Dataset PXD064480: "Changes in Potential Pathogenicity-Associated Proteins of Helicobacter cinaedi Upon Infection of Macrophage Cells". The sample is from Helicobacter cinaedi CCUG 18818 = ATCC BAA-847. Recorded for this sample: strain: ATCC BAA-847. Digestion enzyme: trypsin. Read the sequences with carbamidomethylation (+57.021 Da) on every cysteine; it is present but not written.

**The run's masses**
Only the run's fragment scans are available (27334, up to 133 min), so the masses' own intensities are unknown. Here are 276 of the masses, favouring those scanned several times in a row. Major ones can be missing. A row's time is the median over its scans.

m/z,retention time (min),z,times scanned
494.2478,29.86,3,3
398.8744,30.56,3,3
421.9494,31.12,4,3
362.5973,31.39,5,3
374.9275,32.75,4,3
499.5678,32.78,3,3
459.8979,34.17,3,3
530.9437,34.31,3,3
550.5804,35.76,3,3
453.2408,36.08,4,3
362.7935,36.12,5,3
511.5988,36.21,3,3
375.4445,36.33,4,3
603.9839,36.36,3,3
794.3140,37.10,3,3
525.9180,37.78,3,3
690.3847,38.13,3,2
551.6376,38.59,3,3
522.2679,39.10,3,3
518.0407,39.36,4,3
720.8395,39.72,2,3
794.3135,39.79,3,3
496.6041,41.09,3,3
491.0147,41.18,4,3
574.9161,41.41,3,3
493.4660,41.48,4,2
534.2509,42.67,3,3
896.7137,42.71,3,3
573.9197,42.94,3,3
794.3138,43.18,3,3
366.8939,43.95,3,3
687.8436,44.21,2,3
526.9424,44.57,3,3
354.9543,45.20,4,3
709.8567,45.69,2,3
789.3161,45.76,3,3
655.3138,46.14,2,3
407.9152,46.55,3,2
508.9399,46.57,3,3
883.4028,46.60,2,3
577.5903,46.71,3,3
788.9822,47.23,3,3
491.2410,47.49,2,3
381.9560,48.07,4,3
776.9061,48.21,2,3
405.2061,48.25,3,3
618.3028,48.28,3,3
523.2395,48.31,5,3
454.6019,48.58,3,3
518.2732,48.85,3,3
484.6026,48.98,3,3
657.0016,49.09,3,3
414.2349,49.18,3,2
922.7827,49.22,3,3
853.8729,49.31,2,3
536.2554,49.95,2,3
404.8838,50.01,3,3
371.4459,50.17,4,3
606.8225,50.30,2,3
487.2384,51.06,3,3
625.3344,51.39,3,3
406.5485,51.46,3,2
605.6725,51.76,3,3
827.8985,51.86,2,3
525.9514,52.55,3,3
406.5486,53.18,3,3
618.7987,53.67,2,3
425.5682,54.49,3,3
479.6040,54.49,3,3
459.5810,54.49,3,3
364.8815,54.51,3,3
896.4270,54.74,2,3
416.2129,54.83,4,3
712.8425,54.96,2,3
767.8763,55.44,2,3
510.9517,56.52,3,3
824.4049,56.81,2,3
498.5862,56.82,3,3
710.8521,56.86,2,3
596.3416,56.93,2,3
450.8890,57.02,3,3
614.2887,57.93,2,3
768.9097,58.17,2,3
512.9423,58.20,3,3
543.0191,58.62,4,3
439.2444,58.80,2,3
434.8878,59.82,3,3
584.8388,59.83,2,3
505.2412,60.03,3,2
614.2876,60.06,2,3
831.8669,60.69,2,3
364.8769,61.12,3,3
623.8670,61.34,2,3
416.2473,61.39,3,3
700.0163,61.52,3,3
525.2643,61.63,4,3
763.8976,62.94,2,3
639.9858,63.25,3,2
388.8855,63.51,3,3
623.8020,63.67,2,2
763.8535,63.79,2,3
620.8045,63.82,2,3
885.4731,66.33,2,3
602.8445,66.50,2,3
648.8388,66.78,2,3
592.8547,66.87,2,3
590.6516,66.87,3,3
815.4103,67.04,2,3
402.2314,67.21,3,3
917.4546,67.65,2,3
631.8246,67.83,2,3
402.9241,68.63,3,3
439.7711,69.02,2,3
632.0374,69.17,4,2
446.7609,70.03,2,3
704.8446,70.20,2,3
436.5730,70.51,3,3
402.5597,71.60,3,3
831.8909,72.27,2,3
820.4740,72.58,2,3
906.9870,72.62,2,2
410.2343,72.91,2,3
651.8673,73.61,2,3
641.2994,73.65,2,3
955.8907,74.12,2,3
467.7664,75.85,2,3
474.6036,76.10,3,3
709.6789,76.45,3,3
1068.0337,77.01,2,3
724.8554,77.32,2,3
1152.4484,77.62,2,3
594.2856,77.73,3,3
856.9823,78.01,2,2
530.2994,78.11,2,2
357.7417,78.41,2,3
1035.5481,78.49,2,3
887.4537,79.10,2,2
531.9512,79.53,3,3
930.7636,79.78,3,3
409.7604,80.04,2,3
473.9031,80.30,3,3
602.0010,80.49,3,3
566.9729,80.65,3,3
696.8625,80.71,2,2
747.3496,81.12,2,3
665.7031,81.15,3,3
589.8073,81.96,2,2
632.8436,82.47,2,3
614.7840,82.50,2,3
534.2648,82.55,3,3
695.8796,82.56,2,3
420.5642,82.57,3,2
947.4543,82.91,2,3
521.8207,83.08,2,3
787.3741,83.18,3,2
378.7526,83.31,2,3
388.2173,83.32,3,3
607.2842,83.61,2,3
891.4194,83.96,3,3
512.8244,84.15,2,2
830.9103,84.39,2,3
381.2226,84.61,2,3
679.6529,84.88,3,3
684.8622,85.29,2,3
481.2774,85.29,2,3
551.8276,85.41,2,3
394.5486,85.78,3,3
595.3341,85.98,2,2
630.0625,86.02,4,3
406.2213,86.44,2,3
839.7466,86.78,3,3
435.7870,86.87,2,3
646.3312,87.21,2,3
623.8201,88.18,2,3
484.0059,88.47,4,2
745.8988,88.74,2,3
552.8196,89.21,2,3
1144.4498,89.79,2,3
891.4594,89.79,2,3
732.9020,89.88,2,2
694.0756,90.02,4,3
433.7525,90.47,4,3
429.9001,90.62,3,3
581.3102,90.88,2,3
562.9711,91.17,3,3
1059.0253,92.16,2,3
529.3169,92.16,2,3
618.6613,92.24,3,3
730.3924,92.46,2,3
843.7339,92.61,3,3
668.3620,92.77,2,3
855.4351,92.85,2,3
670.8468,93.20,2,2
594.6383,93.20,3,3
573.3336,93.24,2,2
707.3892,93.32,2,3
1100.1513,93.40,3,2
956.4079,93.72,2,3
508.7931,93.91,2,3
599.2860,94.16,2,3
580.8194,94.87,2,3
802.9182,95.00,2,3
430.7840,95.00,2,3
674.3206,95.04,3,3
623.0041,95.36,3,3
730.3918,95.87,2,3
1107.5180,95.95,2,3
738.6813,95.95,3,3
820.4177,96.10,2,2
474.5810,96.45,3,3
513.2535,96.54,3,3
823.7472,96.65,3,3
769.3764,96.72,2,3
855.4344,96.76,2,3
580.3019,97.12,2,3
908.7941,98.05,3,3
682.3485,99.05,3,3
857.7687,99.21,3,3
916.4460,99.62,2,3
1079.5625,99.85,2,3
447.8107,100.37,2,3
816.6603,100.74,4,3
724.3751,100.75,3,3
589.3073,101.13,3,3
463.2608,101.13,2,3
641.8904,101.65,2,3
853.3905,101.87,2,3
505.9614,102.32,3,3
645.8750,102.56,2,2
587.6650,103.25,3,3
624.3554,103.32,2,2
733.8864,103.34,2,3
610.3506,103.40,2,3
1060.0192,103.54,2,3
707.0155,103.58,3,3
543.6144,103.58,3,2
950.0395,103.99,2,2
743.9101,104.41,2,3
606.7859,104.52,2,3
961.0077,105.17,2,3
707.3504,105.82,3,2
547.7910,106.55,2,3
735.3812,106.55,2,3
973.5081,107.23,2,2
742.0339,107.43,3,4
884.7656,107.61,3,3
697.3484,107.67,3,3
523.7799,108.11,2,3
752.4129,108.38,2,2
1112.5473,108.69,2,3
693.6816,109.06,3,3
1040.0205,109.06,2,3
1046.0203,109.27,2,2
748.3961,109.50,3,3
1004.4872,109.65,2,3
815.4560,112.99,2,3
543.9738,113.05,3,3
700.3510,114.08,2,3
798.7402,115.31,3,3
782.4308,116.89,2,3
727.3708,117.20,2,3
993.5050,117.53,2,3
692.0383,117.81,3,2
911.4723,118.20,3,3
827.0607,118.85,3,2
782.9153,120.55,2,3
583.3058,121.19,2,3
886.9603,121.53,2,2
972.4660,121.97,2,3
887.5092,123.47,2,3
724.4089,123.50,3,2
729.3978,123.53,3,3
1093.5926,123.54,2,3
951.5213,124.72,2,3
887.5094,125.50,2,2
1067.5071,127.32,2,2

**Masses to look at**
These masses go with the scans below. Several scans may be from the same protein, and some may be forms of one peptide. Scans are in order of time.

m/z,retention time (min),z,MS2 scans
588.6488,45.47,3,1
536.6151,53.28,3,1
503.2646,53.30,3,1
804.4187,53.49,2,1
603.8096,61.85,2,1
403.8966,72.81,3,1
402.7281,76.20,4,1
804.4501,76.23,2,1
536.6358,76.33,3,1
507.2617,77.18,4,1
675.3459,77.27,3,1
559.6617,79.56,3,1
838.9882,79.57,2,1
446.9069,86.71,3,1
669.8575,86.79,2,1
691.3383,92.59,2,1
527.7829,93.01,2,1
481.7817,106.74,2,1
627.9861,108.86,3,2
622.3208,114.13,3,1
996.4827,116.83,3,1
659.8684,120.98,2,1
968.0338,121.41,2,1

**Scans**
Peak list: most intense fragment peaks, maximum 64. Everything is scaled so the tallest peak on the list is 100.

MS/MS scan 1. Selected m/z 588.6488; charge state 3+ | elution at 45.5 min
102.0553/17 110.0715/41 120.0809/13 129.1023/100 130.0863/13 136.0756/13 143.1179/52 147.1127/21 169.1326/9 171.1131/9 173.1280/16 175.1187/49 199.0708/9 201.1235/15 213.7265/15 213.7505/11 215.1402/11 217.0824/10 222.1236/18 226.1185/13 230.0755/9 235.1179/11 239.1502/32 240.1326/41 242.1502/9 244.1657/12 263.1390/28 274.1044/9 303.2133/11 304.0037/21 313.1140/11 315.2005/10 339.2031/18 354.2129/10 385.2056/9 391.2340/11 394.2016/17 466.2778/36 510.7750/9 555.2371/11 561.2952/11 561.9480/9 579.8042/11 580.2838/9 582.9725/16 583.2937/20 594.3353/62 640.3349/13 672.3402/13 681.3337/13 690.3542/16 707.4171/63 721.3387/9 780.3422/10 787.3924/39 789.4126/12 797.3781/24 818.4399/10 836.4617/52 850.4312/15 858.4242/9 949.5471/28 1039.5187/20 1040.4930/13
Identified fragments: 707.4171 [y5]; 594.3353 [y4]; 836.4617 [y6]; 175.1187 [y1]; 240.1326 [b2-17]; 466.2778 [y3]; 239.1502 [b2-18]; 949.5471 [y7]; 263.1390 [b5-17(2+)]; 797.3781 [b8-18]; 339.2031 [b3-17]; 102.0553 [imm E]; 582.9725 [prec-17(3+)]; 120.0809 [b2-18(2+)]; 136.0756 [imm Y]; 1040.4930 [b10-17]; 640.3349 [y11(2+)]; 303.2133 [y2]; 217.0824 [internal-SE]; 818.4399 [y14(2+)]; 354.2129 [y5(2+)]; 199.0708 [internal-SE-18]; 274.1044 [internal-GSE]; 242.1502 [internal-IQ]
Top hit: QKVEGGSELEIQYKR (prob. 99%)

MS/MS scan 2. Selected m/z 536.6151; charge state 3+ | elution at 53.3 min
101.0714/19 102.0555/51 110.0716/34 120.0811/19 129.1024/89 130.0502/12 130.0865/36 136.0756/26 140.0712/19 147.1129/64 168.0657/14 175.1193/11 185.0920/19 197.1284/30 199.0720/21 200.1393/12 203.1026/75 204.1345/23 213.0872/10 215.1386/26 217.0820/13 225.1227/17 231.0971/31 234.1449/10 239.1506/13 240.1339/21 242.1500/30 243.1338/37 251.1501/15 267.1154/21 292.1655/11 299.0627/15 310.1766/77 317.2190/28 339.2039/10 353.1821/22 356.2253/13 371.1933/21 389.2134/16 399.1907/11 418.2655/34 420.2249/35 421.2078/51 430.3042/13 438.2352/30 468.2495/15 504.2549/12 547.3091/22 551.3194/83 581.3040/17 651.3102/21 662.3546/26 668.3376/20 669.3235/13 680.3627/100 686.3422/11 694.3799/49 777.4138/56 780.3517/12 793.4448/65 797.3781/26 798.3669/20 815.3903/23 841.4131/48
Compared with scan 1, this peptide measures about 156.10 Da lighter. Moved by the same mass: scan 1's y2 to 147.1129 (y1 here), y3 to 310.1766 (y2 here), y4 to 438.2352 (y3 here), y5 to 551.3194 (y4 here), y6 to 680.3627 (y5 here).
Identified fragments: 680.3627 [y5]; 129.1024 [y1-18]; 551.3194 [y4]; 310.1766 [y2]; 793.4448 [y6]; 147.1129 [y1]; 421.2078 [y3-17]; 102.0555 [imm E]; 243.1338 [internal-EL]; 130.0865 [y1-17]; 420.2249 [y3-18]; 242.1500 [internal-IQ]; 438.2352 [y3]; 215.1386 [internal-EL-28]; 136.0756 [imm Y]; 662.3546 [y5-18]; 797.3781 [b8-18]; 815.3903 [b8]; 353.1821 [internal-EIQ-18]; 240.1339 [b2-17]; 371.1933 [internal-EIQ]; 199.0720 [internal-SE-18]; 668.3376 [b7-18]; 798.3669 [b8-17]; 101.0714 [a1]; 120.0811 [b2-18(2+)]; 225.1227 [internal-EL-18]; 581.3040 [b6-18]; 468.2495 [b4-17]; 239.1506 [b2-18]; 669.3235 [b7-17]; 356.2253 [b3]; 217.0820 [internal-SE]; 292.1655 [y2-18]; 399.1907 [b8-18(2+)]; 686.3422 [b7]; 339.2039 [b3-17]
Top hit: QKVEGGSELEIQYK (prob. 99%)

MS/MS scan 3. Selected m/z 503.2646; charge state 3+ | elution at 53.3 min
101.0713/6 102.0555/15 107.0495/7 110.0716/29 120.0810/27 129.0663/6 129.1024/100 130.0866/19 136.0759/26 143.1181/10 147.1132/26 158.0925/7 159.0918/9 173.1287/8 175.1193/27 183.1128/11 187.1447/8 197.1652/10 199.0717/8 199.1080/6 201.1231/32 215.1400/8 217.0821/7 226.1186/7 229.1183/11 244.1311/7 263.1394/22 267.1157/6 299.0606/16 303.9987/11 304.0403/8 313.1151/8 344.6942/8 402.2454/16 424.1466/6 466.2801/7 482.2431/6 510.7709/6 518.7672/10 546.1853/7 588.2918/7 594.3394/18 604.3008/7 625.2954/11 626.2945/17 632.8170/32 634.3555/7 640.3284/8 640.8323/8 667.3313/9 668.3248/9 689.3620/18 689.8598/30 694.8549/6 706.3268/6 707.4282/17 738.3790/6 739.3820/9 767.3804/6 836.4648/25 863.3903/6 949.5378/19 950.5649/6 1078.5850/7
Against scan 1, this peptide measures about 256.15 Da lighter. The peaks in common include scan 1's y1, y3, y4, y5, y6, y7 and y11(2+).
Identified fragments: 201.1231 [a2]; 175.1193 [y1]; 136.0759 [imm Y]; 836.4648 [y6]; 949.5378 [y7]; 594.3394 [y4]; 707.4282 [y5]; 102.0555 [imm E]; 229.1183 [b2]; 667.3313 [b12(2+)]; 640.8323 [y11(2+) M+1]; 640.3284 [y11(2+)]; 1078.5850 [y8]; 158.0925 [y1-17]; 466.2801 [y3]; 101.0713 [imm Q]
Top hit: VEGGSELEIQYKR (prob. 99%)

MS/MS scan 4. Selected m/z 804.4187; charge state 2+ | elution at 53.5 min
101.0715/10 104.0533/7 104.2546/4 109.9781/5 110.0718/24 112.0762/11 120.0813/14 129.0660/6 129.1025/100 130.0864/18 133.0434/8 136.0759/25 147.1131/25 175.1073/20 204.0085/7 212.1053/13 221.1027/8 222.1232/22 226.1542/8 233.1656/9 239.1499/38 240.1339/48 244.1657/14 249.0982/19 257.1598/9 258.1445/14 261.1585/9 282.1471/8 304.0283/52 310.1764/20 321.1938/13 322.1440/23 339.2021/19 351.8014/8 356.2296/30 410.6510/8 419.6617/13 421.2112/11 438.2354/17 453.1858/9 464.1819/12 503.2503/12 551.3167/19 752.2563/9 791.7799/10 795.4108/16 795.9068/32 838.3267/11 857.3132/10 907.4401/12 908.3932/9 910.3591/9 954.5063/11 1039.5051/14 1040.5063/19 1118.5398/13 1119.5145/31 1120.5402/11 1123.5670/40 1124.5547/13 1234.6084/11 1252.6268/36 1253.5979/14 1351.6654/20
The same neutral mass as scan 2, at another charge and at about the same time. Recurring here: that scan's b3, y1, y2, y3 and y4.
Identified fragments: 129.1025 [y1-18]; 240.1339 [b2-17]; 1123.5670 [y10]; 239.1499 [b2-18]; 1252.6268 [y11]; 795.9068 [prec-17(2+)]; 356.2296 [b3]; 147.1131 [y1]; 136.0759 [imm Y]; 310.1764 [y2]; 1351.6654 [y12]; 551.3167 [y4]; 1040.5063 [b10-17]; 339.2021 [b3-17]; 130.0864 [y1-17]; 438.2354 [y3]; 795.4108 [prec-18(2+)]; 1039.5051 [b10-18]; 421.2112 [y3-17]; 1234.6084 [y11-18]; 101.0715 [a1]; 257.1598 [b2]
Top hit: QKVEGGSELEIQYK (prob. 99%)

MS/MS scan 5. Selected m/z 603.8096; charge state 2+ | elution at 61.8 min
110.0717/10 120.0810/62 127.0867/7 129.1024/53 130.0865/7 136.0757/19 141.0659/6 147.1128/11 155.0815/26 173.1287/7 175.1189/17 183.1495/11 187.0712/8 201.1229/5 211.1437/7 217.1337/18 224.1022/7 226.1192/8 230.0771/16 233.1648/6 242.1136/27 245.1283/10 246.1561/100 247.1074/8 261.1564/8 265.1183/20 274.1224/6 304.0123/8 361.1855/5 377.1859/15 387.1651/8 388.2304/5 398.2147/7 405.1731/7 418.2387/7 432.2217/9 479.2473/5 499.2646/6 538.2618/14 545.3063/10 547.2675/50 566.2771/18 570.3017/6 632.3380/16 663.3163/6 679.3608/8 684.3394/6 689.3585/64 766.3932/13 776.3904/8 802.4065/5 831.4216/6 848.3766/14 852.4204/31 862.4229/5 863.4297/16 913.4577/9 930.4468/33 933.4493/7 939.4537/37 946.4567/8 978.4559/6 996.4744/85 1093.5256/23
Identified fragments: 246.1561 [y2]; 996.4744 [y10]; 689.3585 [y7]; 547.2675 [y11(2+)]; 939.4537 [y9]; 852.4204 [y8]; 242.1136 [internal-PGS]; 155.0815 [internal-PG]; 1093.5256 [y11]; 136.0757 [imm Y]; 175.1189 [y1]; 632.3380 [y6]; 538.2618 [y11-18(2+)]; 183.1495 [a2]; 545.3063 [y5]; 432.2217 [y4]; 187.0712 [internal-AD]; 173.1287 [internal-SL-28]; 211.1437 [b2]; 127.0867 [internal-PG-28]; 224.1022 [internal-PGS-18]; 978.4559 [y10-18]; 361.1855 [y3]; 201.1229 [internal-SL]
Top hit: IPGSYGSLADAR (prob. 99%)

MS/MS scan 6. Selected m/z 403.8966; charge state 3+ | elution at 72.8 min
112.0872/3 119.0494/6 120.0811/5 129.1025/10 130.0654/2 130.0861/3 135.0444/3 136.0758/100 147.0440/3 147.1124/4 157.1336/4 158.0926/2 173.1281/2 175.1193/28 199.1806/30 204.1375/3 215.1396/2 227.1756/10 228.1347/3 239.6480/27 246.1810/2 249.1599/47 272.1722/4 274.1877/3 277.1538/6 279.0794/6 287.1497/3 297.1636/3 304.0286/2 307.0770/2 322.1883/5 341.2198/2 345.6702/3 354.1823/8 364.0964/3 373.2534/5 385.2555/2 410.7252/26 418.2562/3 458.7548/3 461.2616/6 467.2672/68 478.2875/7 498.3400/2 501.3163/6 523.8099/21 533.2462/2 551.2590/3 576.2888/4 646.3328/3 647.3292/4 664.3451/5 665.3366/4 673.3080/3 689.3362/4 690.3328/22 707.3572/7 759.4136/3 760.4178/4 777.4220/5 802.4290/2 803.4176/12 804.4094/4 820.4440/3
Identified fragments: 136.0758 [imm Y]; 467.2672 [y7(2+)]; 249.1599 [a2]; 199.1806 [internal-II-28]; 175.1193 [y1]; 239.6480 [y3(2+)]; 410.7252 [y6(2+)]; 690.3328 [y5-17]; 523.8099 [y8(2+)]; 803.4176 [y6-17]; 227.1756 [internal-II]; 354.1823 [y5(2+)]; 478.2875 [y3]; 707.3572 [y5]; 277.1538 [b2]; 461.2616 [y3-17]; 120.0811 [imm F]; 576.2888 [y4-17]; 112.0872 [imm R-17]; 458.7548 [y7-17(2+)]; 297.1636 [y4(2+)]; 820.4440 [y6]; 345.6702 [y5-17(2+)]; 228.1347 [internal-IN]; 158.0926 [y1-17]; 802.4290 [y6-18]; 533.2462 [internal-NDFR]; 341.2198 [internal-IIN]
Top hit: YIIINDFRR (prob. 99%)

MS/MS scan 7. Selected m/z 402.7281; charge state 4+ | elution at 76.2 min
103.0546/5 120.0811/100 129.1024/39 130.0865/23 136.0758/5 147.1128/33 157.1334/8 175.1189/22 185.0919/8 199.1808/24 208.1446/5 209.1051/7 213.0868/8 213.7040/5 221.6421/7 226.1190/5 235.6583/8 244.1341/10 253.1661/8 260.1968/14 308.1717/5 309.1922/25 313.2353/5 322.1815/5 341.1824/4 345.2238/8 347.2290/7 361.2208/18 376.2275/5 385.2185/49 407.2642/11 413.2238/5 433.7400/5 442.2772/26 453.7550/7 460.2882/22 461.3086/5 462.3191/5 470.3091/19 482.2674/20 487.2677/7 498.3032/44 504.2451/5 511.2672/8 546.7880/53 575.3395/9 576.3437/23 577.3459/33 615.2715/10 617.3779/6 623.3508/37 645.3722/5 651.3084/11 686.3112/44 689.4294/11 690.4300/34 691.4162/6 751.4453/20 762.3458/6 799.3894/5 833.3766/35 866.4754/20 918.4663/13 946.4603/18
Identified fragments: 120.0811 [imm F]; 385.2185 [b3]; 498.3032 [b4]; 623.3508 [y5]; 442.2772 [y4-18]; 175.1189 [y1]; 460.2882 [y4]; 482.2674 [y8(2+)]; 751.4453 [y6]; 866.4754 [y7]; 470.3091 [a4]; 361.2208 [y3]; 185.0919 [internal-PD-28]; 213.0868 [internal-PD]; 253.1661 [b2-17]; 221.6421 [y4-18(2+)]; 617.3779 [a5]; 504.2451 [internal-PDKY]; 645.3722 [b5]; 433.7400 [y7(2+)]; 376.2275 [y6(2+)]; 136.0758 [imm Y]; 341.1824 [internal-PDK]
Top hit: LRDLFPDKYVSVR (prob. 99%)

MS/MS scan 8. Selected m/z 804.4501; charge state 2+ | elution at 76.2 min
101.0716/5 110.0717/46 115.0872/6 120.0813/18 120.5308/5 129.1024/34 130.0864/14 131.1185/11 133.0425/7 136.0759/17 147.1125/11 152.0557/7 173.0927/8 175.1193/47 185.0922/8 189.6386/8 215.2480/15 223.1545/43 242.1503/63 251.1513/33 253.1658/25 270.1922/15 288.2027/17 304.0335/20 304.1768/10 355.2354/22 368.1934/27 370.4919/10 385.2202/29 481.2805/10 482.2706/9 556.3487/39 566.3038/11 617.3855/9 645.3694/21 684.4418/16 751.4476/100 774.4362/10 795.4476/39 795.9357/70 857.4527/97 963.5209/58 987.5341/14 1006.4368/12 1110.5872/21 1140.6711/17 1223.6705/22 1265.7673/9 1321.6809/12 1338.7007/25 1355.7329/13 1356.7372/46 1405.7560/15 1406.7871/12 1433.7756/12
The same neutral mass as scan 7, at another charge and at about the same time. Shared peaks include that scan's b3, b5, y1, y6 and y8(2+).
Identified fragments: 751.4476 [y6]; 857.4527 [b7]; 795.9357 [prec-17(2+)]; 963.5209 [y8]; 175.1193 [y1]; 795.4476 [prec-18(2+)]; 385.2202 [b3]; 368.1934 [b3-17]; 253.1658 [b2-17]; 1338.7007 [y11]; 1223.6705 [y10]; 645.3694 [b5]; 1110.5872 [y9]; 120.0813 [imm F]; 136.0759 [imm Y]; 270.1922 [b2]; 1321.6809 [y11-17]; 1433.7756 [b12]; 566.3038 [b9-17(2+)]; 481.2805 [b4-17]; 482.2706 [y8(2+)]
Top hit: LRDLFPDKYVSVR (prob. 99%)
Probably co-isolated: LQIINQTIKPQALK/2 at m/z 804.50, with 147.1125 [y1]; 242.1503 [b2]; 355.2354 [b3]; 556.3487 [y5]; 684.4418 [y6]; 1140.6711 [y10]

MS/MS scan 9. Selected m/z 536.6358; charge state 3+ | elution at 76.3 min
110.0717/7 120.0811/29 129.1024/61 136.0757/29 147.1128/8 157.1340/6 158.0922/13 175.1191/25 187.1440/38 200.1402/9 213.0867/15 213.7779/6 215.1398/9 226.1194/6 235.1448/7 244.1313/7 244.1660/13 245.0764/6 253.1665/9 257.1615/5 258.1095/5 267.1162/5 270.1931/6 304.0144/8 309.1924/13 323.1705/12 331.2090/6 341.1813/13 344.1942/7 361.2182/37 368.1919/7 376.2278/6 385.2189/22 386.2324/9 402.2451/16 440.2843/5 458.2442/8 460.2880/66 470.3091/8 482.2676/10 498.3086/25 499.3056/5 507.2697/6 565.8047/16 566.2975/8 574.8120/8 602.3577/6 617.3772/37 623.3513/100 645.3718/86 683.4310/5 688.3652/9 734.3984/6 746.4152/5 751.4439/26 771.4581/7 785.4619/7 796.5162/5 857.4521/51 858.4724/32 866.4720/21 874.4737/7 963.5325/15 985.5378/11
Same neutral mass as scan 8, at another charge and at about the same time. Recurring here: scan 8's b2, b3, b5, b7, y1, y6, y8 and y8(2+).
Identified fragments: 623.3513 [y5]; 645.3718 [b5]; 460.2880 [y4]; 857.4521 [b7]; 617.3772 [a5]; 361.2182 [y3]; 120.0811 [imm F]; 136.0757 [imm Y]; 751.4439 [y6]; 498.3086 [b4]; 175.1191 [y1]; 385.2189 [b3]; 866.4720 [y7]; 565.8047 [b9-18(2+)]; 963.5325 [y8]; 213.0867 [internal-PD]; 341.1813 [internal-PDK]; 158.0922 [y1-17]; 985.5378 [b8]; 482.2676 [y8(2+)]; 253.1665 [b2-17]; 574.8120 [b9(2+)]; 566.2975 [b9-17(2+)]; 470.3091 [a4]; 368.1919 [b3-17]; 244.1313 [internal-DK]; 344.1942 [y3-17]; 376.2278 [y6(2+)]; 270.1931 [b2]; 257.1615 [y2-17]
Top hit: LRDLFPDKYVSVR (prob. 99%)

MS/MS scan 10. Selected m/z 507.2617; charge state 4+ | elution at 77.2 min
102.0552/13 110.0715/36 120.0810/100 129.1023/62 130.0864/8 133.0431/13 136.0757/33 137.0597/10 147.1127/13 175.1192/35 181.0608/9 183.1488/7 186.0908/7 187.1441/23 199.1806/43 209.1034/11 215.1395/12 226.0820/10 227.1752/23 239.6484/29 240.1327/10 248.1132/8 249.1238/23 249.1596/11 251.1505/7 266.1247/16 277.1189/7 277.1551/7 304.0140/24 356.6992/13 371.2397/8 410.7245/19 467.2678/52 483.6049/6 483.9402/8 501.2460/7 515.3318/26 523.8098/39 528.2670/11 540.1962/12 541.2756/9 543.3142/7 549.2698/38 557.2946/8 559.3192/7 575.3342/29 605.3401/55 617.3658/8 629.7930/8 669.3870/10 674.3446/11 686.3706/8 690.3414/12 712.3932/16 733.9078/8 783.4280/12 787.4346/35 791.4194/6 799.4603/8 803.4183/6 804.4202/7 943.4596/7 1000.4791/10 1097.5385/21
Identified fragments: 120.0810 [imm F]; 605.3401 [y9(2+)]; 467.2678 [y7(2+)]; 523.8098 [y8(2+)]; 175.1192 [y1]; 136.0757 [imm Y]; 239.6484 [y3(2+)]; 410.7245 [y6(2+)]; 102.0552 [imm E]; 540.1962 [b5-18]; 690.3414 [y5-17]; 226.0820 [b2-17]; 669.3870 [y10(2+)]; 733.9078 [y11(2+)]; 804.4202 [y6-17 M+1]; 803.4183 [y6-17]; 791.4194 [y12(2+)]
Top hit: QNEADEKYIIINDFRR picked at isotope +2 (prob. 99%)

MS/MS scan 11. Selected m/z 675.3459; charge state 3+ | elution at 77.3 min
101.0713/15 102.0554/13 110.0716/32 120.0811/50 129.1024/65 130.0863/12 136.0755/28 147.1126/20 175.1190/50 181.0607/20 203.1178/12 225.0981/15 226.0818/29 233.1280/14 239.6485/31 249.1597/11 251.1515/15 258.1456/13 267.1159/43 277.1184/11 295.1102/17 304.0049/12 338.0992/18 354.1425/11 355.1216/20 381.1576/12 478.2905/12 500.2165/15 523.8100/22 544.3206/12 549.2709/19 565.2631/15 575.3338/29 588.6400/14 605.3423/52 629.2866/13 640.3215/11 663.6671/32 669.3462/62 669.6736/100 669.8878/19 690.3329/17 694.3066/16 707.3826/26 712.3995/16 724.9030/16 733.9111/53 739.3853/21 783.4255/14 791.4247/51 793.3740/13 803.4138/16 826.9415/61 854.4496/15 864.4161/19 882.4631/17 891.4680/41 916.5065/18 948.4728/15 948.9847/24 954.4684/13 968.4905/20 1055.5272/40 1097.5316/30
Compared with scan 6, the neutral mass is about 814.35 Da heavier. Shared peaks include that scan's y1, y3, y3(2+) and y8(2+).
Identified fragments: 669.6736 [prec-17(3+)]; 669.3462 [prec-18(3+)]; 826.9415 [y13(2+)]; 733.9111 [y11(2+)]; 605.3423 [y9(2+)]; 791.4247 [y12(2+)]; 120.0811 [imm F]; 175.1190 [y1]; 891.4680 [y14(2+)]; 239.6485 [y3(2+)]; 226.0818 [b2-17]; 136.0755 [imm Y]; 523.8100 [y8(2+)]; 355.1216 [b3-17]; 916.5065 [y7-17]; 882.4631 [y14-18(2+)]; 690.3329 [y5-17]; 724.9030 [y11-18(2+)]; 803.4138 [y6-17]; 225.0981 [b2-18]; 101.0713 [a1]; 102.0554 [imm E]; 258.1456 [internal-EK]; 478.2905 [y3]; 354.1425 [b3-18]
Top hit: QNEADEKYIIINDFRR (prob. 99%)

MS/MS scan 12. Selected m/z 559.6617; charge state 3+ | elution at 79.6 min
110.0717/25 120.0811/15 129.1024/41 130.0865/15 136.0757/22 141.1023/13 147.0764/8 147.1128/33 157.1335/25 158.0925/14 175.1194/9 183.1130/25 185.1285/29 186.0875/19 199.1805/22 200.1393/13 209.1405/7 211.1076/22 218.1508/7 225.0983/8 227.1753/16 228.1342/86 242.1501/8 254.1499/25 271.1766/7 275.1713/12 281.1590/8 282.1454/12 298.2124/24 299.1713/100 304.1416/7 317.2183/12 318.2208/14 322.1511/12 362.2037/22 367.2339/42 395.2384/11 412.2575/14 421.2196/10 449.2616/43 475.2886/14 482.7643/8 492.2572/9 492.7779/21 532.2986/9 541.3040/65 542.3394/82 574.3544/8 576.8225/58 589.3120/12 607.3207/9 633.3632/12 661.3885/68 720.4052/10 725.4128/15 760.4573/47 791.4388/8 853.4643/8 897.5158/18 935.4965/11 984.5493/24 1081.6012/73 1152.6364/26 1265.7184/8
Identified fragments: 299.1713 [b3]; 228.1342 [b2]; 1081.6012 [y11]; 661.3885 [y7]; 541.3040 [y11(2+)]; 576.8225 [y12(2+)]; 760.4573 [y8]; 449.2616 [y9(2+)]; 129.1024 [y1-18]; 147.1128 [y1]; 185.1285 [internal-AL]; 1152.6364 [y12]; 157.1335 [internal-AL-28]; 110.0717 [imm H]; 298.2124 [internal-ALI]; 984.5493 [y10]; 211.1076 [b2-17]; 362.2037 [y4]; 199.1805 [internal-LI-28]; 492.7779 [y10(2+)]; 186.0875 [internal-NA]; 897.5158 [y9]; 227.1753 [internal-LI]; 130.0865 [y1-17]; 412.2575 [b4]; 475.2886 [y5]; 158.0925 [internal-NA-28]; 200.1393 [a2]; 275.1713 [y3]; 282.1454 [b3-17]; 322.1511 [internal-PSH]; 633.3632 [y13(2+)]; 421.2196 [internal-PSHV]; 532.2986 [y11-18(2+)]; 607.3207 [internal-PSHVSV]; 574.3544 [y6]; 281.1590 [b3-18]; 1265.7184 [y13]; 225.0983 [internal-SH]; 218.1508 [y2]; 271.1766 [a3]; 304.1416 [internal-PSH-18]
Top hit: INALIAPSHVSVISGAK (prob. 99%)

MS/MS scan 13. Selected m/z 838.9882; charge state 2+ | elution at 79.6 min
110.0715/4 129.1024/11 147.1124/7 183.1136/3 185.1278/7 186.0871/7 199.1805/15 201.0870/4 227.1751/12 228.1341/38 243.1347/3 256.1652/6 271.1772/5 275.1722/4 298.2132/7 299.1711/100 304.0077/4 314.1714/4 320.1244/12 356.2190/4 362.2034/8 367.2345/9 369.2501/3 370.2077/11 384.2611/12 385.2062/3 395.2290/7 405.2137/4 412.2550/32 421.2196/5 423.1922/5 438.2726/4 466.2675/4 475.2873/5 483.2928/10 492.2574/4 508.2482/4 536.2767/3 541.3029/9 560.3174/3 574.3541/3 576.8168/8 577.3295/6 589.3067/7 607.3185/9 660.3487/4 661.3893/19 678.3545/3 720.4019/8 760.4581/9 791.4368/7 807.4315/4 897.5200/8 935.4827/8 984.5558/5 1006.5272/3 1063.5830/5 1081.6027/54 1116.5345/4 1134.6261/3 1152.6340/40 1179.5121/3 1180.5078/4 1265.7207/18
The same neutral mass as scan 12, at another charge and at about the same time. The peaks in common include scan 12's y8, y9, y10, y11, y11(2+), y12, y12(2+) and y13.
Identified fragments: 299.1711 [b3]; 1081.6027 [y11]; 1152.6340 [y12]; 228.1341 [b2]; 412.2550 [b4]; 661.3893 [y7]; 1265.7207 [y13]; 199.1805 [internal-LI-28]; 227.1751 [internal-LI]; 384.2611 [a4]; 129.1024 [y1-18]; 607.3185 [internal-PSHVSV]; 760.4581 [y8]; 541.3029 [y11(2+)]; 362.2034 [y4]; 897.5200 [y9]; 576.8168 [y12(2+)]; 298.2132 [internal-ALI]; 147.1124 [y1]; 395.2290 [b4-17]; 186.0871 [internal-NA]; 185.1278 [internal-AL]; 984.5558 [y10]; 421.2196 [internal-PSHV]; 271.1772 [a3]; 475.2873 [y5]; 1063.5830 [y11-18]; 110.0715 [imm H]; 508.2482 [internal-PSHVS]; 275.1722 [y3]; 1134.6261 [y12-18]; 574.3541 [y6]; 369.2501 [internal-ALIA]
Top hit: INALIAPSHVSVISGAK (prob. 99%)

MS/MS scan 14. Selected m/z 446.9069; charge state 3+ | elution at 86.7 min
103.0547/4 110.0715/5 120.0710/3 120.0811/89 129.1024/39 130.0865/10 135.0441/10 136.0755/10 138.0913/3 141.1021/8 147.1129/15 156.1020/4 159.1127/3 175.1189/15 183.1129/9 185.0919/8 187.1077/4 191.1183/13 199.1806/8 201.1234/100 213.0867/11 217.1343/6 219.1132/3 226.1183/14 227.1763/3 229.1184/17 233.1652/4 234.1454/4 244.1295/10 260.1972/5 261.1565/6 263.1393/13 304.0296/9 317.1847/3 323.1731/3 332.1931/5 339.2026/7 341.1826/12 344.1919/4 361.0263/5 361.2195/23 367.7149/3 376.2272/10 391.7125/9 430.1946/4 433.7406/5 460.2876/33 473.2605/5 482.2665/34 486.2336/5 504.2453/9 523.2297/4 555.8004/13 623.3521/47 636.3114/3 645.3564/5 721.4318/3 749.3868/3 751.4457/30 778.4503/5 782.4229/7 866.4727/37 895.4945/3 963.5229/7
Against scan 7, this peptide measures about 269.18 Da lighter. The peaks in common include that scan's y3, y4, y5, y6, y6(2+), y7, y7(2+) and y8(2+). Shifted by that mass: that scan's b4 to 229.1184 (b2 here).
Identified fragments: 201.1234 [a2]; 120.0811 [imm F]; 623.3521 [y5]; 866.4727 [y7]; 482.2665 [y8(2+)]; 460.2876 [y4]; 751.4457 [y6]; 361.2195 [y3]; 229.1184 [b2]; 175.1189 [y1]; 263.1393 [internal-YV]; 555.8004 [y9(2+)]; 341.1826 [internal-PDK]; 213.0867 [internal-PD]; 136.0755 [imm Y]; 376.2272 [y6(2+)]; 244.1295 [internal-DK]; 504.2453 [internal-PDKY]; 185.0919 [internal-PD-28]; 963.5229 [y8]; 433.7406 [y7(2+)]; 473.2605 [y8-18(2+)]; 187.1077 [internal-VS]; 344.1919 [y3-17]; 367.7149 [y6-17(2+)]; 159.1127 [internal-VS-28]
Top hit: DLFPDKYVSVR (prob. 99%)

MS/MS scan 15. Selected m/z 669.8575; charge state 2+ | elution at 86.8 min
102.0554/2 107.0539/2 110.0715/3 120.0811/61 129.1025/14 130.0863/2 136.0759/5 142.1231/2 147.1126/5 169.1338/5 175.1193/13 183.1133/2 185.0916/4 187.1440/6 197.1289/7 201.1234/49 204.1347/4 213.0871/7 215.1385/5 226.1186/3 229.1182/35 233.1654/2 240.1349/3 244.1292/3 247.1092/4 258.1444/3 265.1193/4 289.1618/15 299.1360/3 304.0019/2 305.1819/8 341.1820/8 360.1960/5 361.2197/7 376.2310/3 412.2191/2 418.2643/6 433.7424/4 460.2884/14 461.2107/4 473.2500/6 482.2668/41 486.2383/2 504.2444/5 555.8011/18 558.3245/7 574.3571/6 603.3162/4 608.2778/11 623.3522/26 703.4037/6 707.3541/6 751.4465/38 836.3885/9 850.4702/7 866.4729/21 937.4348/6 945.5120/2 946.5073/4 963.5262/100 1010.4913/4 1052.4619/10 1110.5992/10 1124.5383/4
The same neutral mass as scan 14, in a different charge state and at about the same time. The peaks in common include scan 14's y5, y6, y6(2+), y7, y7(2+), y8, y8(2+) and y9(2+).
Identified fragments: 963.5262 [y8]; 120.0811 [imm F]; 201.1234 [a2]; 482.2668 [y8(2+)]; 751.4465 [y6]; 229.1182 [b2]; 623.3522 [y5]; 866.4729 [y7]; 555.8011 [y9(2+)]; 460.2884 [y4]; 175.1193 [y1]; 1110.5992 [y9]; 341.1820 [internal-PDK]; 361.2197 [y3]; 213.0871 [internal-PD]; 504.2444 [internal-PDKY]; 136.0759 [imm Y]; 946.5073 [y8-17]; 603.3162 [internal-PDKYV]; 185.0916 [internal-PD-28]; 433.7424 [y7(2+)]; 244.1292 [internal-DK]; 376.2310 [y6(2+)]; 945.5120 [y8-18]
Top hit: DLFPDKYVSVR (prob. 99%)
Probably co-isolated: LTNCFEGVLTGK/2 at m/z 669.84, with 147.1126 [y1]; 204.1347 [y2]; 215.1385 [b2]; 305.1819 [y3]; 418.2643 [y4]; 574.3571 [y6]; 703.4037 [y7]; 850.4702 [y8]; 1124.5383 [y10]

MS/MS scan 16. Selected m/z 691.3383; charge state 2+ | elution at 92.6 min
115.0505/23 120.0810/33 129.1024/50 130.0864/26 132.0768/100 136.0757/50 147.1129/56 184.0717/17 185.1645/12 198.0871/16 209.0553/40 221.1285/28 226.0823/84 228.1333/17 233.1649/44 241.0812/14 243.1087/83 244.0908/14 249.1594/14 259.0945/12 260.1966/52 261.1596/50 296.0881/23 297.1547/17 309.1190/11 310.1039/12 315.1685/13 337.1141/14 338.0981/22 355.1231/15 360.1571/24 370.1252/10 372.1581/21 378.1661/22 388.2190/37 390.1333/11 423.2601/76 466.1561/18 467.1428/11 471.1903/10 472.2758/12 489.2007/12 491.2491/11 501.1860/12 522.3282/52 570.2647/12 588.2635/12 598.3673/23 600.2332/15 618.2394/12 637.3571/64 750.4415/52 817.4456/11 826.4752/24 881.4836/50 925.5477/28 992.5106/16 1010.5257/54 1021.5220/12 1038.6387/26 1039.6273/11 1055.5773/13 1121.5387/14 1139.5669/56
Identified fragments: 226.0823 [b2-17]; 243.1087 [b2]; 423.2601 [y3]; 637.3571 [y5]; 147.1129 [y1]; 1139.5669 [y9]; 1010.5257 [y8]; 260.1966 [y2]; 750.4415 [y6]; 522.3282 [y4]; 881.4836 [y7]; 129.1024 [y1-18]; 136.0757 [imm Y]; 130.0864 [y1-17]; 360.1571 [internal-MID]; 378.1661 [internal-DVY]; 992.5106 [y8-18]; 355.1231 [b3-17]; 241.0812 [internal-EE-18]; 259.0945 [internal-EE]; 489.2007 [internal-EMID]; 390.1333 [internal-EEM]; 491.2491 [internal-IDVY]
Top hit: NQEEMIDVYLK (prob. 99%)

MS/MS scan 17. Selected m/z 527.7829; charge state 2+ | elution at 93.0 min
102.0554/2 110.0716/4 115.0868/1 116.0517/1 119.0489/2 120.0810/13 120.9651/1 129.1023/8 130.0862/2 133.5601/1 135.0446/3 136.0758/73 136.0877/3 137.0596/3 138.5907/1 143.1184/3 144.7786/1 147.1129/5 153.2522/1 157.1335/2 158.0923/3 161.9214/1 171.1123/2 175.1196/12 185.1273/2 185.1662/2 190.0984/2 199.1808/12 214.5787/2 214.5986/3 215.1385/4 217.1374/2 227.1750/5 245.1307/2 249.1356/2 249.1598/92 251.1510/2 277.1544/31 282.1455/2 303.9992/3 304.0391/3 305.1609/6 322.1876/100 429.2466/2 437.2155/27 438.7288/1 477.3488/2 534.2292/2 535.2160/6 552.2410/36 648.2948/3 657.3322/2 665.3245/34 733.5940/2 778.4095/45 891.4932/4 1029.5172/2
Against scan 6, this peptide measures about 155.12 Da lighter. Shared peaks include that scan's b2 and y1. Shifted by that mass: scan 6's y5 to 552.2410 (y4 here), y6 to 665.3245 (y5 here).
Identified fragments: 322.1876 [y2]; 249.1598 [a2]; 136.0758 [imm Y]; 778.4095 [y6]; 552.2410 [y4]; 665.3245 [y5]; 277.1544 [b2]; 437.2155 [y3]; 120.0810 [imm F]; 199.1808 [internal-II-28]; 175.1196 [y1]; 535.2160 [y4-17]; 305.1609 [y2-17]; 227.1750 [internal-II]; 891.4932 [y7]; 158.0923 [y1-17]; 648.2948 [y5-17]; 534.2292 [y4-18]
Top hit: YIIIN(+0.98)DFR (prob. 99%)

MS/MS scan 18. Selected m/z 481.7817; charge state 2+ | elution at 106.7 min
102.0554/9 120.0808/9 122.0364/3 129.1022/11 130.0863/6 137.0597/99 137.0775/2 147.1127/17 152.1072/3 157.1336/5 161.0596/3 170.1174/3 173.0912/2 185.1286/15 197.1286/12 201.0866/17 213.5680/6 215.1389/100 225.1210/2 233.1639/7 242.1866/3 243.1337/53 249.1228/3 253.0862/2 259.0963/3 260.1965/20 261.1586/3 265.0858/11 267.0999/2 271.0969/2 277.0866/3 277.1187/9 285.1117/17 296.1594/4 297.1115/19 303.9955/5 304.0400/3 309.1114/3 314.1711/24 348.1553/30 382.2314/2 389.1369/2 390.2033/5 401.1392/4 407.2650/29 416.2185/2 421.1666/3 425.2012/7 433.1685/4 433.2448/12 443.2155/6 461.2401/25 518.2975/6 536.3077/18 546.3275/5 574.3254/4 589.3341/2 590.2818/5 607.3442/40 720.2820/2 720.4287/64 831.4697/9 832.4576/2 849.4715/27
Identified fragments: 215.1389 [a2]; 720.4287 [y6]; 243.1337 [b2]; 607.3442 [y5]; 348.1553 [internal-AEF]; 407.2650 [y3]; 849.4715 [y7]; 461.2401 [internal-IAEF]; 314.1711 [internal-EIA]; 260.1965 [y2]; 536.3077 [y4]; 147.1127 [y1]; 201.0866 [internal-AE]; 185.1286 [internal-IA]; 129.1022 [y1-18]; 102.0554 [imm E]; 120.0808 [imm F]; 277.1187 [internal-EF]; 233.1639 [internal-FL-28]; 518.2975 [y4-18]; 130.0863 [y1-17]; 443.2155 [internal-EIAE]; 390.2033 [internal-EFL]; 157.1336 [internal-IA-28]; 296.1594 [internal-EIA-18]; 261.1586 [internal-FL]; 249.1228 [internal-EF-28]; 242.1866 [y2-18]; 589.3341 [y5-18]; 173.0912 [internal-AE-28]; 225.1210 [b2-18]
Top hit: LEIAEFLK (prob. 99%)

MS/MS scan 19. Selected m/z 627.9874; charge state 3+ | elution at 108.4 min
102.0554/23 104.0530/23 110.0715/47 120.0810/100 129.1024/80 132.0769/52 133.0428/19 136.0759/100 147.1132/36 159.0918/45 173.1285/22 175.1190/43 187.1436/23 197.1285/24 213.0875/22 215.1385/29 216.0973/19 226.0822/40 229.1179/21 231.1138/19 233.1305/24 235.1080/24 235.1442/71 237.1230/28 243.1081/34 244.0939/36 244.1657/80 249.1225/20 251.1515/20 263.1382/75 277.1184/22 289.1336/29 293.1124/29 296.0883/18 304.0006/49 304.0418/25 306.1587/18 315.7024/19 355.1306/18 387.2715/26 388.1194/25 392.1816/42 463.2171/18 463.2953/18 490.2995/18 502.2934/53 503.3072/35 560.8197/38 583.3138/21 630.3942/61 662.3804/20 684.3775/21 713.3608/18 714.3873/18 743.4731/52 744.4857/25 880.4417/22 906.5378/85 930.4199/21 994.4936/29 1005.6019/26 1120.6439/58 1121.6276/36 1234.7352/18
Identified fragments: 136.0759 [imm Y]; 906.5378 [y7]; 630.3942 [y5]; 1120.6439 [y9]; 502.2934 [y4]; 743.4731 [y6]; 175.1190 [y1]; 226.0822 [b2-17]; 560.8197 [y9(2+)]; 503.3072 [y8(2+)]; 243.1081 [b2]; 387.2715 [y3]; 1005.6019 [y8]; 104.0530 [imm M]; 102.0554 [imm E]; 315.7024 [y5(2+)]; 355.1306 [b3-17]
Top hit: NQEEM(+15.99)IDVYLKDIVR picked at isotope +1 (prob. 99%)

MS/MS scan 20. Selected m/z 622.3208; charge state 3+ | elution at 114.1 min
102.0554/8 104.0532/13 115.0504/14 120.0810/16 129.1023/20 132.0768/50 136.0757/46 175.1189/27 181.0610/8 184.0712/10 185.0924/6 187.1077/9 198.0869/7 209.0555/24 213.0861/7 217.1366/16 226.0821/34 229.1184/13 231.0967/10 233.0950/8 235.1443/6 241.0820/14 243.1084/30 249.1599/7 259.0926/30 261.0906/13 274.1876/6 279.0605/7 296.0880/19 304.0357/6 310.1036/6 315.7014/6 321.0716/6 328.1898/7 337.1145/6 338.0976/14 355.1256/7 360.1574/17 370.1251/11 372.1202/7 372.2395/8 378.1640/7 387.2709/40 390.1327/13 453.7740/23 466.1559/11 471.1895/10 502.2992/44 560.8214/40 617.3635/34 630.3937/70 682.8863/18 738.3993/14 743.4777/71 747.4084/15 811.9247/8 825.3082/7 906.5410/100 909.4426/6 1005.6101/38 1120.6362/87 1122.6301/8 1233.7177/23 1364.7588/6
Relative to scan 16, the neutral mass is about 483.28 Da heavier. Shared peaks include scan 16's b2. Moved by the same mass: scan 16's y1 to 630.3937 (y5 here), y2 to 743.4777 (y6 here), y3 to 906.5410 (y7 here), y4 to 1005.6101 (y8 here), y5 to 1120.6362 (y9 here).
Identified fragments: 906.5410 [y7]; 1120.6362 [y9]; 743.4777 [y6]; 630.3937 [y5]; 136.0757 [imm Y]; 502.2992 [y4]; 387.2709 [y3]; 560.8214 [y9(2+)]; 1005.6101 [y8]; 617.3635 [y10(2+)]; 226.0821 [b2-17]; 259.0926 [internal-EE]; 243.1084 [b2]; 175.1189 [y1]; 1233.7177 [y10]; 453.7740 [y7(2+)]; 682.8863 [y11(2+)]; 360.1574 [internal-MID]; 747.4084 [y12(2+)]; 738.3993 [y12-18(2+)]; 241.0820 [internal-EE-18]; 104.0532 [imm M]; 229.1184 [internal-ID]; 390.1327 [internal-EEM]; 261.0906 [internal-EM]; 231.0967 [internal-EE-28]; 233.0950 [internal-EM-28]; 372.2395 [y6(2+)]; 811.9247 [y13(2+)]; 102.0554 [imm E]; 372.1202 [internal-EEM-18]; 378.1640 [internal-DVY]; 355.1256 [b3-17]; 1364.7588 [y11]; 274.1876 [y2]; 315.7014 [y5(2+)]
Top hit: NQEEMIDVYLKDIVR (prob. 99%)

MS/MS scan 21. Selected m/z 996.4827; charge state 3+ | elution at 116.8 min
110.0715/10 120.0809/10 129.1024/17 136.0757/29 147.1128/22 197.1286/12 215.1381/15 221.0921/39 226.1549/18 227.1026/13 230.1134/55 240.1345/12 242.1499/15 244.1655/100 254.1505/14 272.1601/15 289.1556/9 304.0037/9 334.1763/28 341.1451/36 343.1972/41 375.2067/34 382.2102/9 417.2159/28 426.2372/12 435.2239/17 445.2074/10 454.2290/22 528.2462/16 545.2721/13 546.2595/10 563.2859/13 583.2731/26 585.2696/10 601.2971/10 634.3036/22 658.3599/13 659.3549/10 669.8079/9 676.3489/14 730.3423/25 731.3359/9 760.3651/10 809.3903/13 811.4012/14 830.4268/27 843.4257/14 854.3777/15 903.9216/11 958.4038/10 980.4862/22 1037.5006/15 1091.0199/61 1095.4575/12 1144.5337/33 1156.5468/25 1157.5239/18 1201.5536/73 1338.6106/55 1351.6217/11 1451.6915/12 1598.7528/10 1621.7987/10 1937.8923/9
Identified fragments: 244.1655 [y2]; 1201.5536 [y11]; 1091.0199 [y19(2+)]; 230.1134 [internal-TQ]; 1338.6106 [y12]; 343.1972 [internal-LTQ]; 221.0921 [b2]; 341.1451 [internal-PEN]; 375.2067 [y3]; 1144.5337 [y10]; 136.0757 [imm Y]; 334.1763 [b3]; 417.2159 [b4-18]; 830.4268 [y7]; 583.2731 [internal-PENIE]; 730.3423 [internal-PENIEF]; 1156.5468 [y20(2+)]; 454.2290 [internal-PENI]; 147.1128 [y1]; 634.3036 [y5]; 226.1549 [y2-18]; 129.1024 [y1-18]; 435.2239 [b4]; 272.1601 [internal-GLT]; 242.1499 [internal-QL]; 215.1381 [internal-LT]; 254.1505 [internal-GLT-18]; 227.1026 [internal-PE]; 658.3599 [b6-18]; 563.2859 [b5]; 545.2721 [b5-18]; 1451.6915 [y13]; 197.1286 [internal-PV]; 120.0809 [imm F]; 1598.7528 [y14]; 110.0715 [imm H]; 546.2595 [b5-17]; 669.8079 [y12(2+)]; 1937.8923 [y17-17]
Top hit: YGLTQLMPENIEFIHGPGCPVCVMPK (prob. 99%)

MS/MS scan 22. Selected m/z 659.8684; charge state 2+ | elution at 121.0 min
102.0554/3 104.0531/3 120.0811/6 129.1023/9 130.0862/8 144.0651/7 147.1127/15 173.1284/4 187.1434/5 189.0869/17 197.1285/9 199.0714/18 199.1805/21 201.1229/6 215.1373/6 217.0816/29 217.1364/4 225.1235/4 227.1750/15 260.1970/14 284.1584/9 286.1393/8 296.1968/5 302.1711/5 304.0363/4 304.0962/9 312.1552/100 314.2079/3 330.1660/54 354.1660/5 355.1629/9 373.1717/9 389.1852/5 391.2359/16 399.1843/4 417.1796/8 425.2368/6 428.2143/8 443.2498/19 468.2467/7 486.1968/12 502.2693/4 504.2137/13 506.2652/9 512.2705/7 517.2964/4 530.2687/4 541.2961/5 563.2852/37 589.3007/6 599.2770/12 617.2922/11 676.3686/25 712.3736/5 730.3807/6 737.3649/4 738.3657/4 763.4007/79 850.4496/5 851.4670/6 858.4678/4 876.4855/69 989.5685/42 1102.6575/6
Identified fragments: 312.1552 [b3-18]; 763.4007 [y7]; 876.4855 [y8]; 330.1660 [b3]; 989.5685 [y9]; 563.2852 [y5]; 217.0816 [b2]; 676.3686 [y6]; 199.1805 [internal-IL-28]; 443.2498 [b4]; 199.0714 [b2-18]; 189.0869 [a2]; 391.2359 [y3]; 147.1127 [y1]; 227.1750 [internal-IL]; 260.1970 [y2]; 304.0962 [internal-GDM]; 373.1717 [internal-SLGD]; 506.2652 [y4]; 129.1023 [y1-18]; 197.1285 [internal-TI-18]; 130.0862 [y1-17]; 417.1796 [internal-LGDM]; 286.1393 [internal-LGD]; 201.1229 [internal-LS]; 215.1373 [internal-TI]; 425.2368 [b4-18]; 1102.6575 [y10]; 302.1711 [a3]; 296.1968 [internal-LLS-18]; 187.1434 [internal-TI-28]; 858.4678 [y8-18]; 173.1284 [internal-LS-28]; 314.2079 [internal-LLS]; 104.0531 [imm M]
Top hit: DTILLSLGDMIK (prob. 99%)

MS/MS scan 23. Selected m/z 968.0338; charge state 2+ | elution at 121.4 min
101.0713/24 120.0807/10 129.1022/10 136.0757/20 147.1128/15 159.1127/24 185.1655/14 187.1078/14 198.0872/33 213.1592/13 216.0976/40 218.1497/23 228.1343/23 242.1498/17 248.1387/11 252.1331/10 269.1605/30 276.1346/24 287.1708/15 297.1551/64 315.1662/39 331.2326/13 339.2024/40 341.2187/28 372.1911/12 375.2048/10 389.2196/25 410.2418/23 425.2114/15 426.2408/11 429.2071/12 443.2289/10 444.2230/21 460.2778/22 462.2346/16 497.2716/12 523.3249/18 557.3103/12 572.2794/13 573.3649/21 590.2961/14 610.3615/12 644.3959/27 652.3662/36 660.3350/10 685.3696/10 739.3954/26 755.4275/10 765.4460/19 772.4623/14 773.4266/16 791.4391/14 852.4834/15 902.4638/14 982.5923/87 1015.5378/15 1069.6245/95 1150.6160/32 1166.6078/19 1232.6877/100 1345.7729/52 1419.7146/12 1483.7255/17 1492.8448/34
Identified fragments: 1232.6877 [y11]; 1069.6245 [y10]; 982.5923 [y9]; 297.1551 [b4-18]; 1345.7729 [y12]; 216.0976 [b3]; 339.2024 [internal-PLQ]; 315.1662 [b4]; 652.3662 [internal-PLQALE]; 1492.8448 [y13]; 198.0872 [b3-18]; 644.3959 [y6]; 389.2196 [internal-QFL]; 159.1127 [internal-SV-28]; 276.1346 [internal-QF]; 101.0713 [a2]; 410.2418 [internal-PLQA]; 228.1343 [internal-VQ]; 218.1497 [y2]; 460.2778 [y4]; 573.3649 [y5]; 136.0757 [imm Y]; 523.3249 [internal-PLQAL]; 242.1498 [internal-LQ]; 462.2346 [internal-SVQF]; 287.1708 [a4]; 425.2114 [b5-18]; 147.1128 [y1]; 772.4623 [y7]; 590.2961 [b6]; 187.1078 [internal-SV]; 331.2326 [y3]; 572.2794 [b6-18]; 248.1387 [internal-QF-28]; 120.0807 [imm F]; 685.3696 [b7-18]; 755.4275 [y7-17]; 375.2048 [internal-VQF]; 443.2289 [b5]; 129.1022 [y1-18]
Top hit: GASVQFLYSPLQALEIAK (prob. 99%)

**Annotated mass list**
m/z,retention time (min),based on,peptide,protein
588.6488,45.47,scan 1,QKVEGGSELEIQYKR,hypD
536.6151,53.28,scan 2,QKVEGGSELEIQYK,hypD
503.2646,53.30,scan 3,VEGGSELEIQYKR,hypD
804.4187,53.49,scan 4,QKVEGGSELEIQYK,hypD
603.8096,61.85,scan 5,IPGSYGSLADAR,hypD
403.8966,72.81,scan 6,YIIINDFRR,RNA-binding protein KhpB N-terminal domain-containing protein (A0AAI8QH48)
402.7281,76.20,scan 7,LRDLFPDKYVSVR,RNA-binding protein KhpB N-terminal domain-containing protein (A0AAI8QH48)
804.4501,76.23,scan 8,LRDLFPDKYVSVR,RNA-binding protein KhpB N-terminal domain-containing protein (A0AAI8QH48)
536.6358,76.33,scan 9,LRDLFPDKYVSVR,RNA-binding protein KhpB N-terminal domain-containing protein (A0AAI8QH48)
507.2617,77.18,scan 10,QNEADEKYIIINDFRR picked at isotope +2,RNA-binding protein KhpB N-terminal domain-containing protein (A0AAI8QH48)
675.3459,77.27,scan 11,QNEADEKYIIINDFRR,RNA-binding protein KhpB N-terminal domain-containing protein (A0AAI8QH48)
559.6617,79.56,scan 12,INALIAPSHVSVISGAK,hypD
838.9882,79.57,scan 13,INALIAPSHVSVISGAK,hypD
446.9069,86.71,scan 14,DLFPDKYVSVR,RNA-binding protein KhpB N-terminal domain-containing protein (A0AAI8QH48)
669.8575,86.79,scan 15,DLFPDKYVSVR,RNA-binding protein KhpB N-terminal domain-containing protein (A0AAI8QH48)
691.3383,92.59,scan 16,NQEEMIDVYLK,RNA-binding protein KhpB N-terminal domain-containing protein (A0AAI8QH48)
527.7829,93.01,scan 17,YIIIN(+0.98)DFR,RNA-binding protein KhpB N-terminal domain-containing protein (A0AAI8QH48)
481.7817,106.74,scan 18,LEIAEFLK,RNA-binding protein KhpB N-terminal domain-containing protein (A0AAI8QH48)
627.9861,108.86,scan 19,NQEEM(+15.99)IDVYLKDIVR picked at isotope +1,RNA-binding protein KhpB N-terminal domain-containing protein (A0AAI8QH48)
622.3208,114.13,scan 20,NQEEMIDVYLKDIVR,RNA-binding protein KhpB N-terminal domain-containing protein (A0AAI8QH48)
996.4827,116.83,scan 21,YGLTQLMPENIEFIHGPGCPVCVMPK,hypD
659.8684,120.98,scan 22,DTILLSLGDMIK,hypD
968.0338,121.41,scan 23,GASVQFLYSPLQALEIAK,hypD

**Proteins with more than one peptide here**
- Scans 1, 2, 3, 4, 5, 12, 13, 21, 22 and 23: 8 peptides of Hydrogenase expression/formation protein (hypD, A0AAI8QGJ7). These scans cover residues 55-80, 94-117, 120-137, 197-213 and 246-260 of its 375 residues.
- Scans 6, 7, 8, 9, 10, 11, 14, 15, 16, 17, 18, 19 and 20: 8 peptides of RNA-binding protein KhpB N-terminal domain-containing protein (HCBAA847_1196, A0AAI8QH48). These scans cover residues 229-251 and 276-304 of its 304 residues.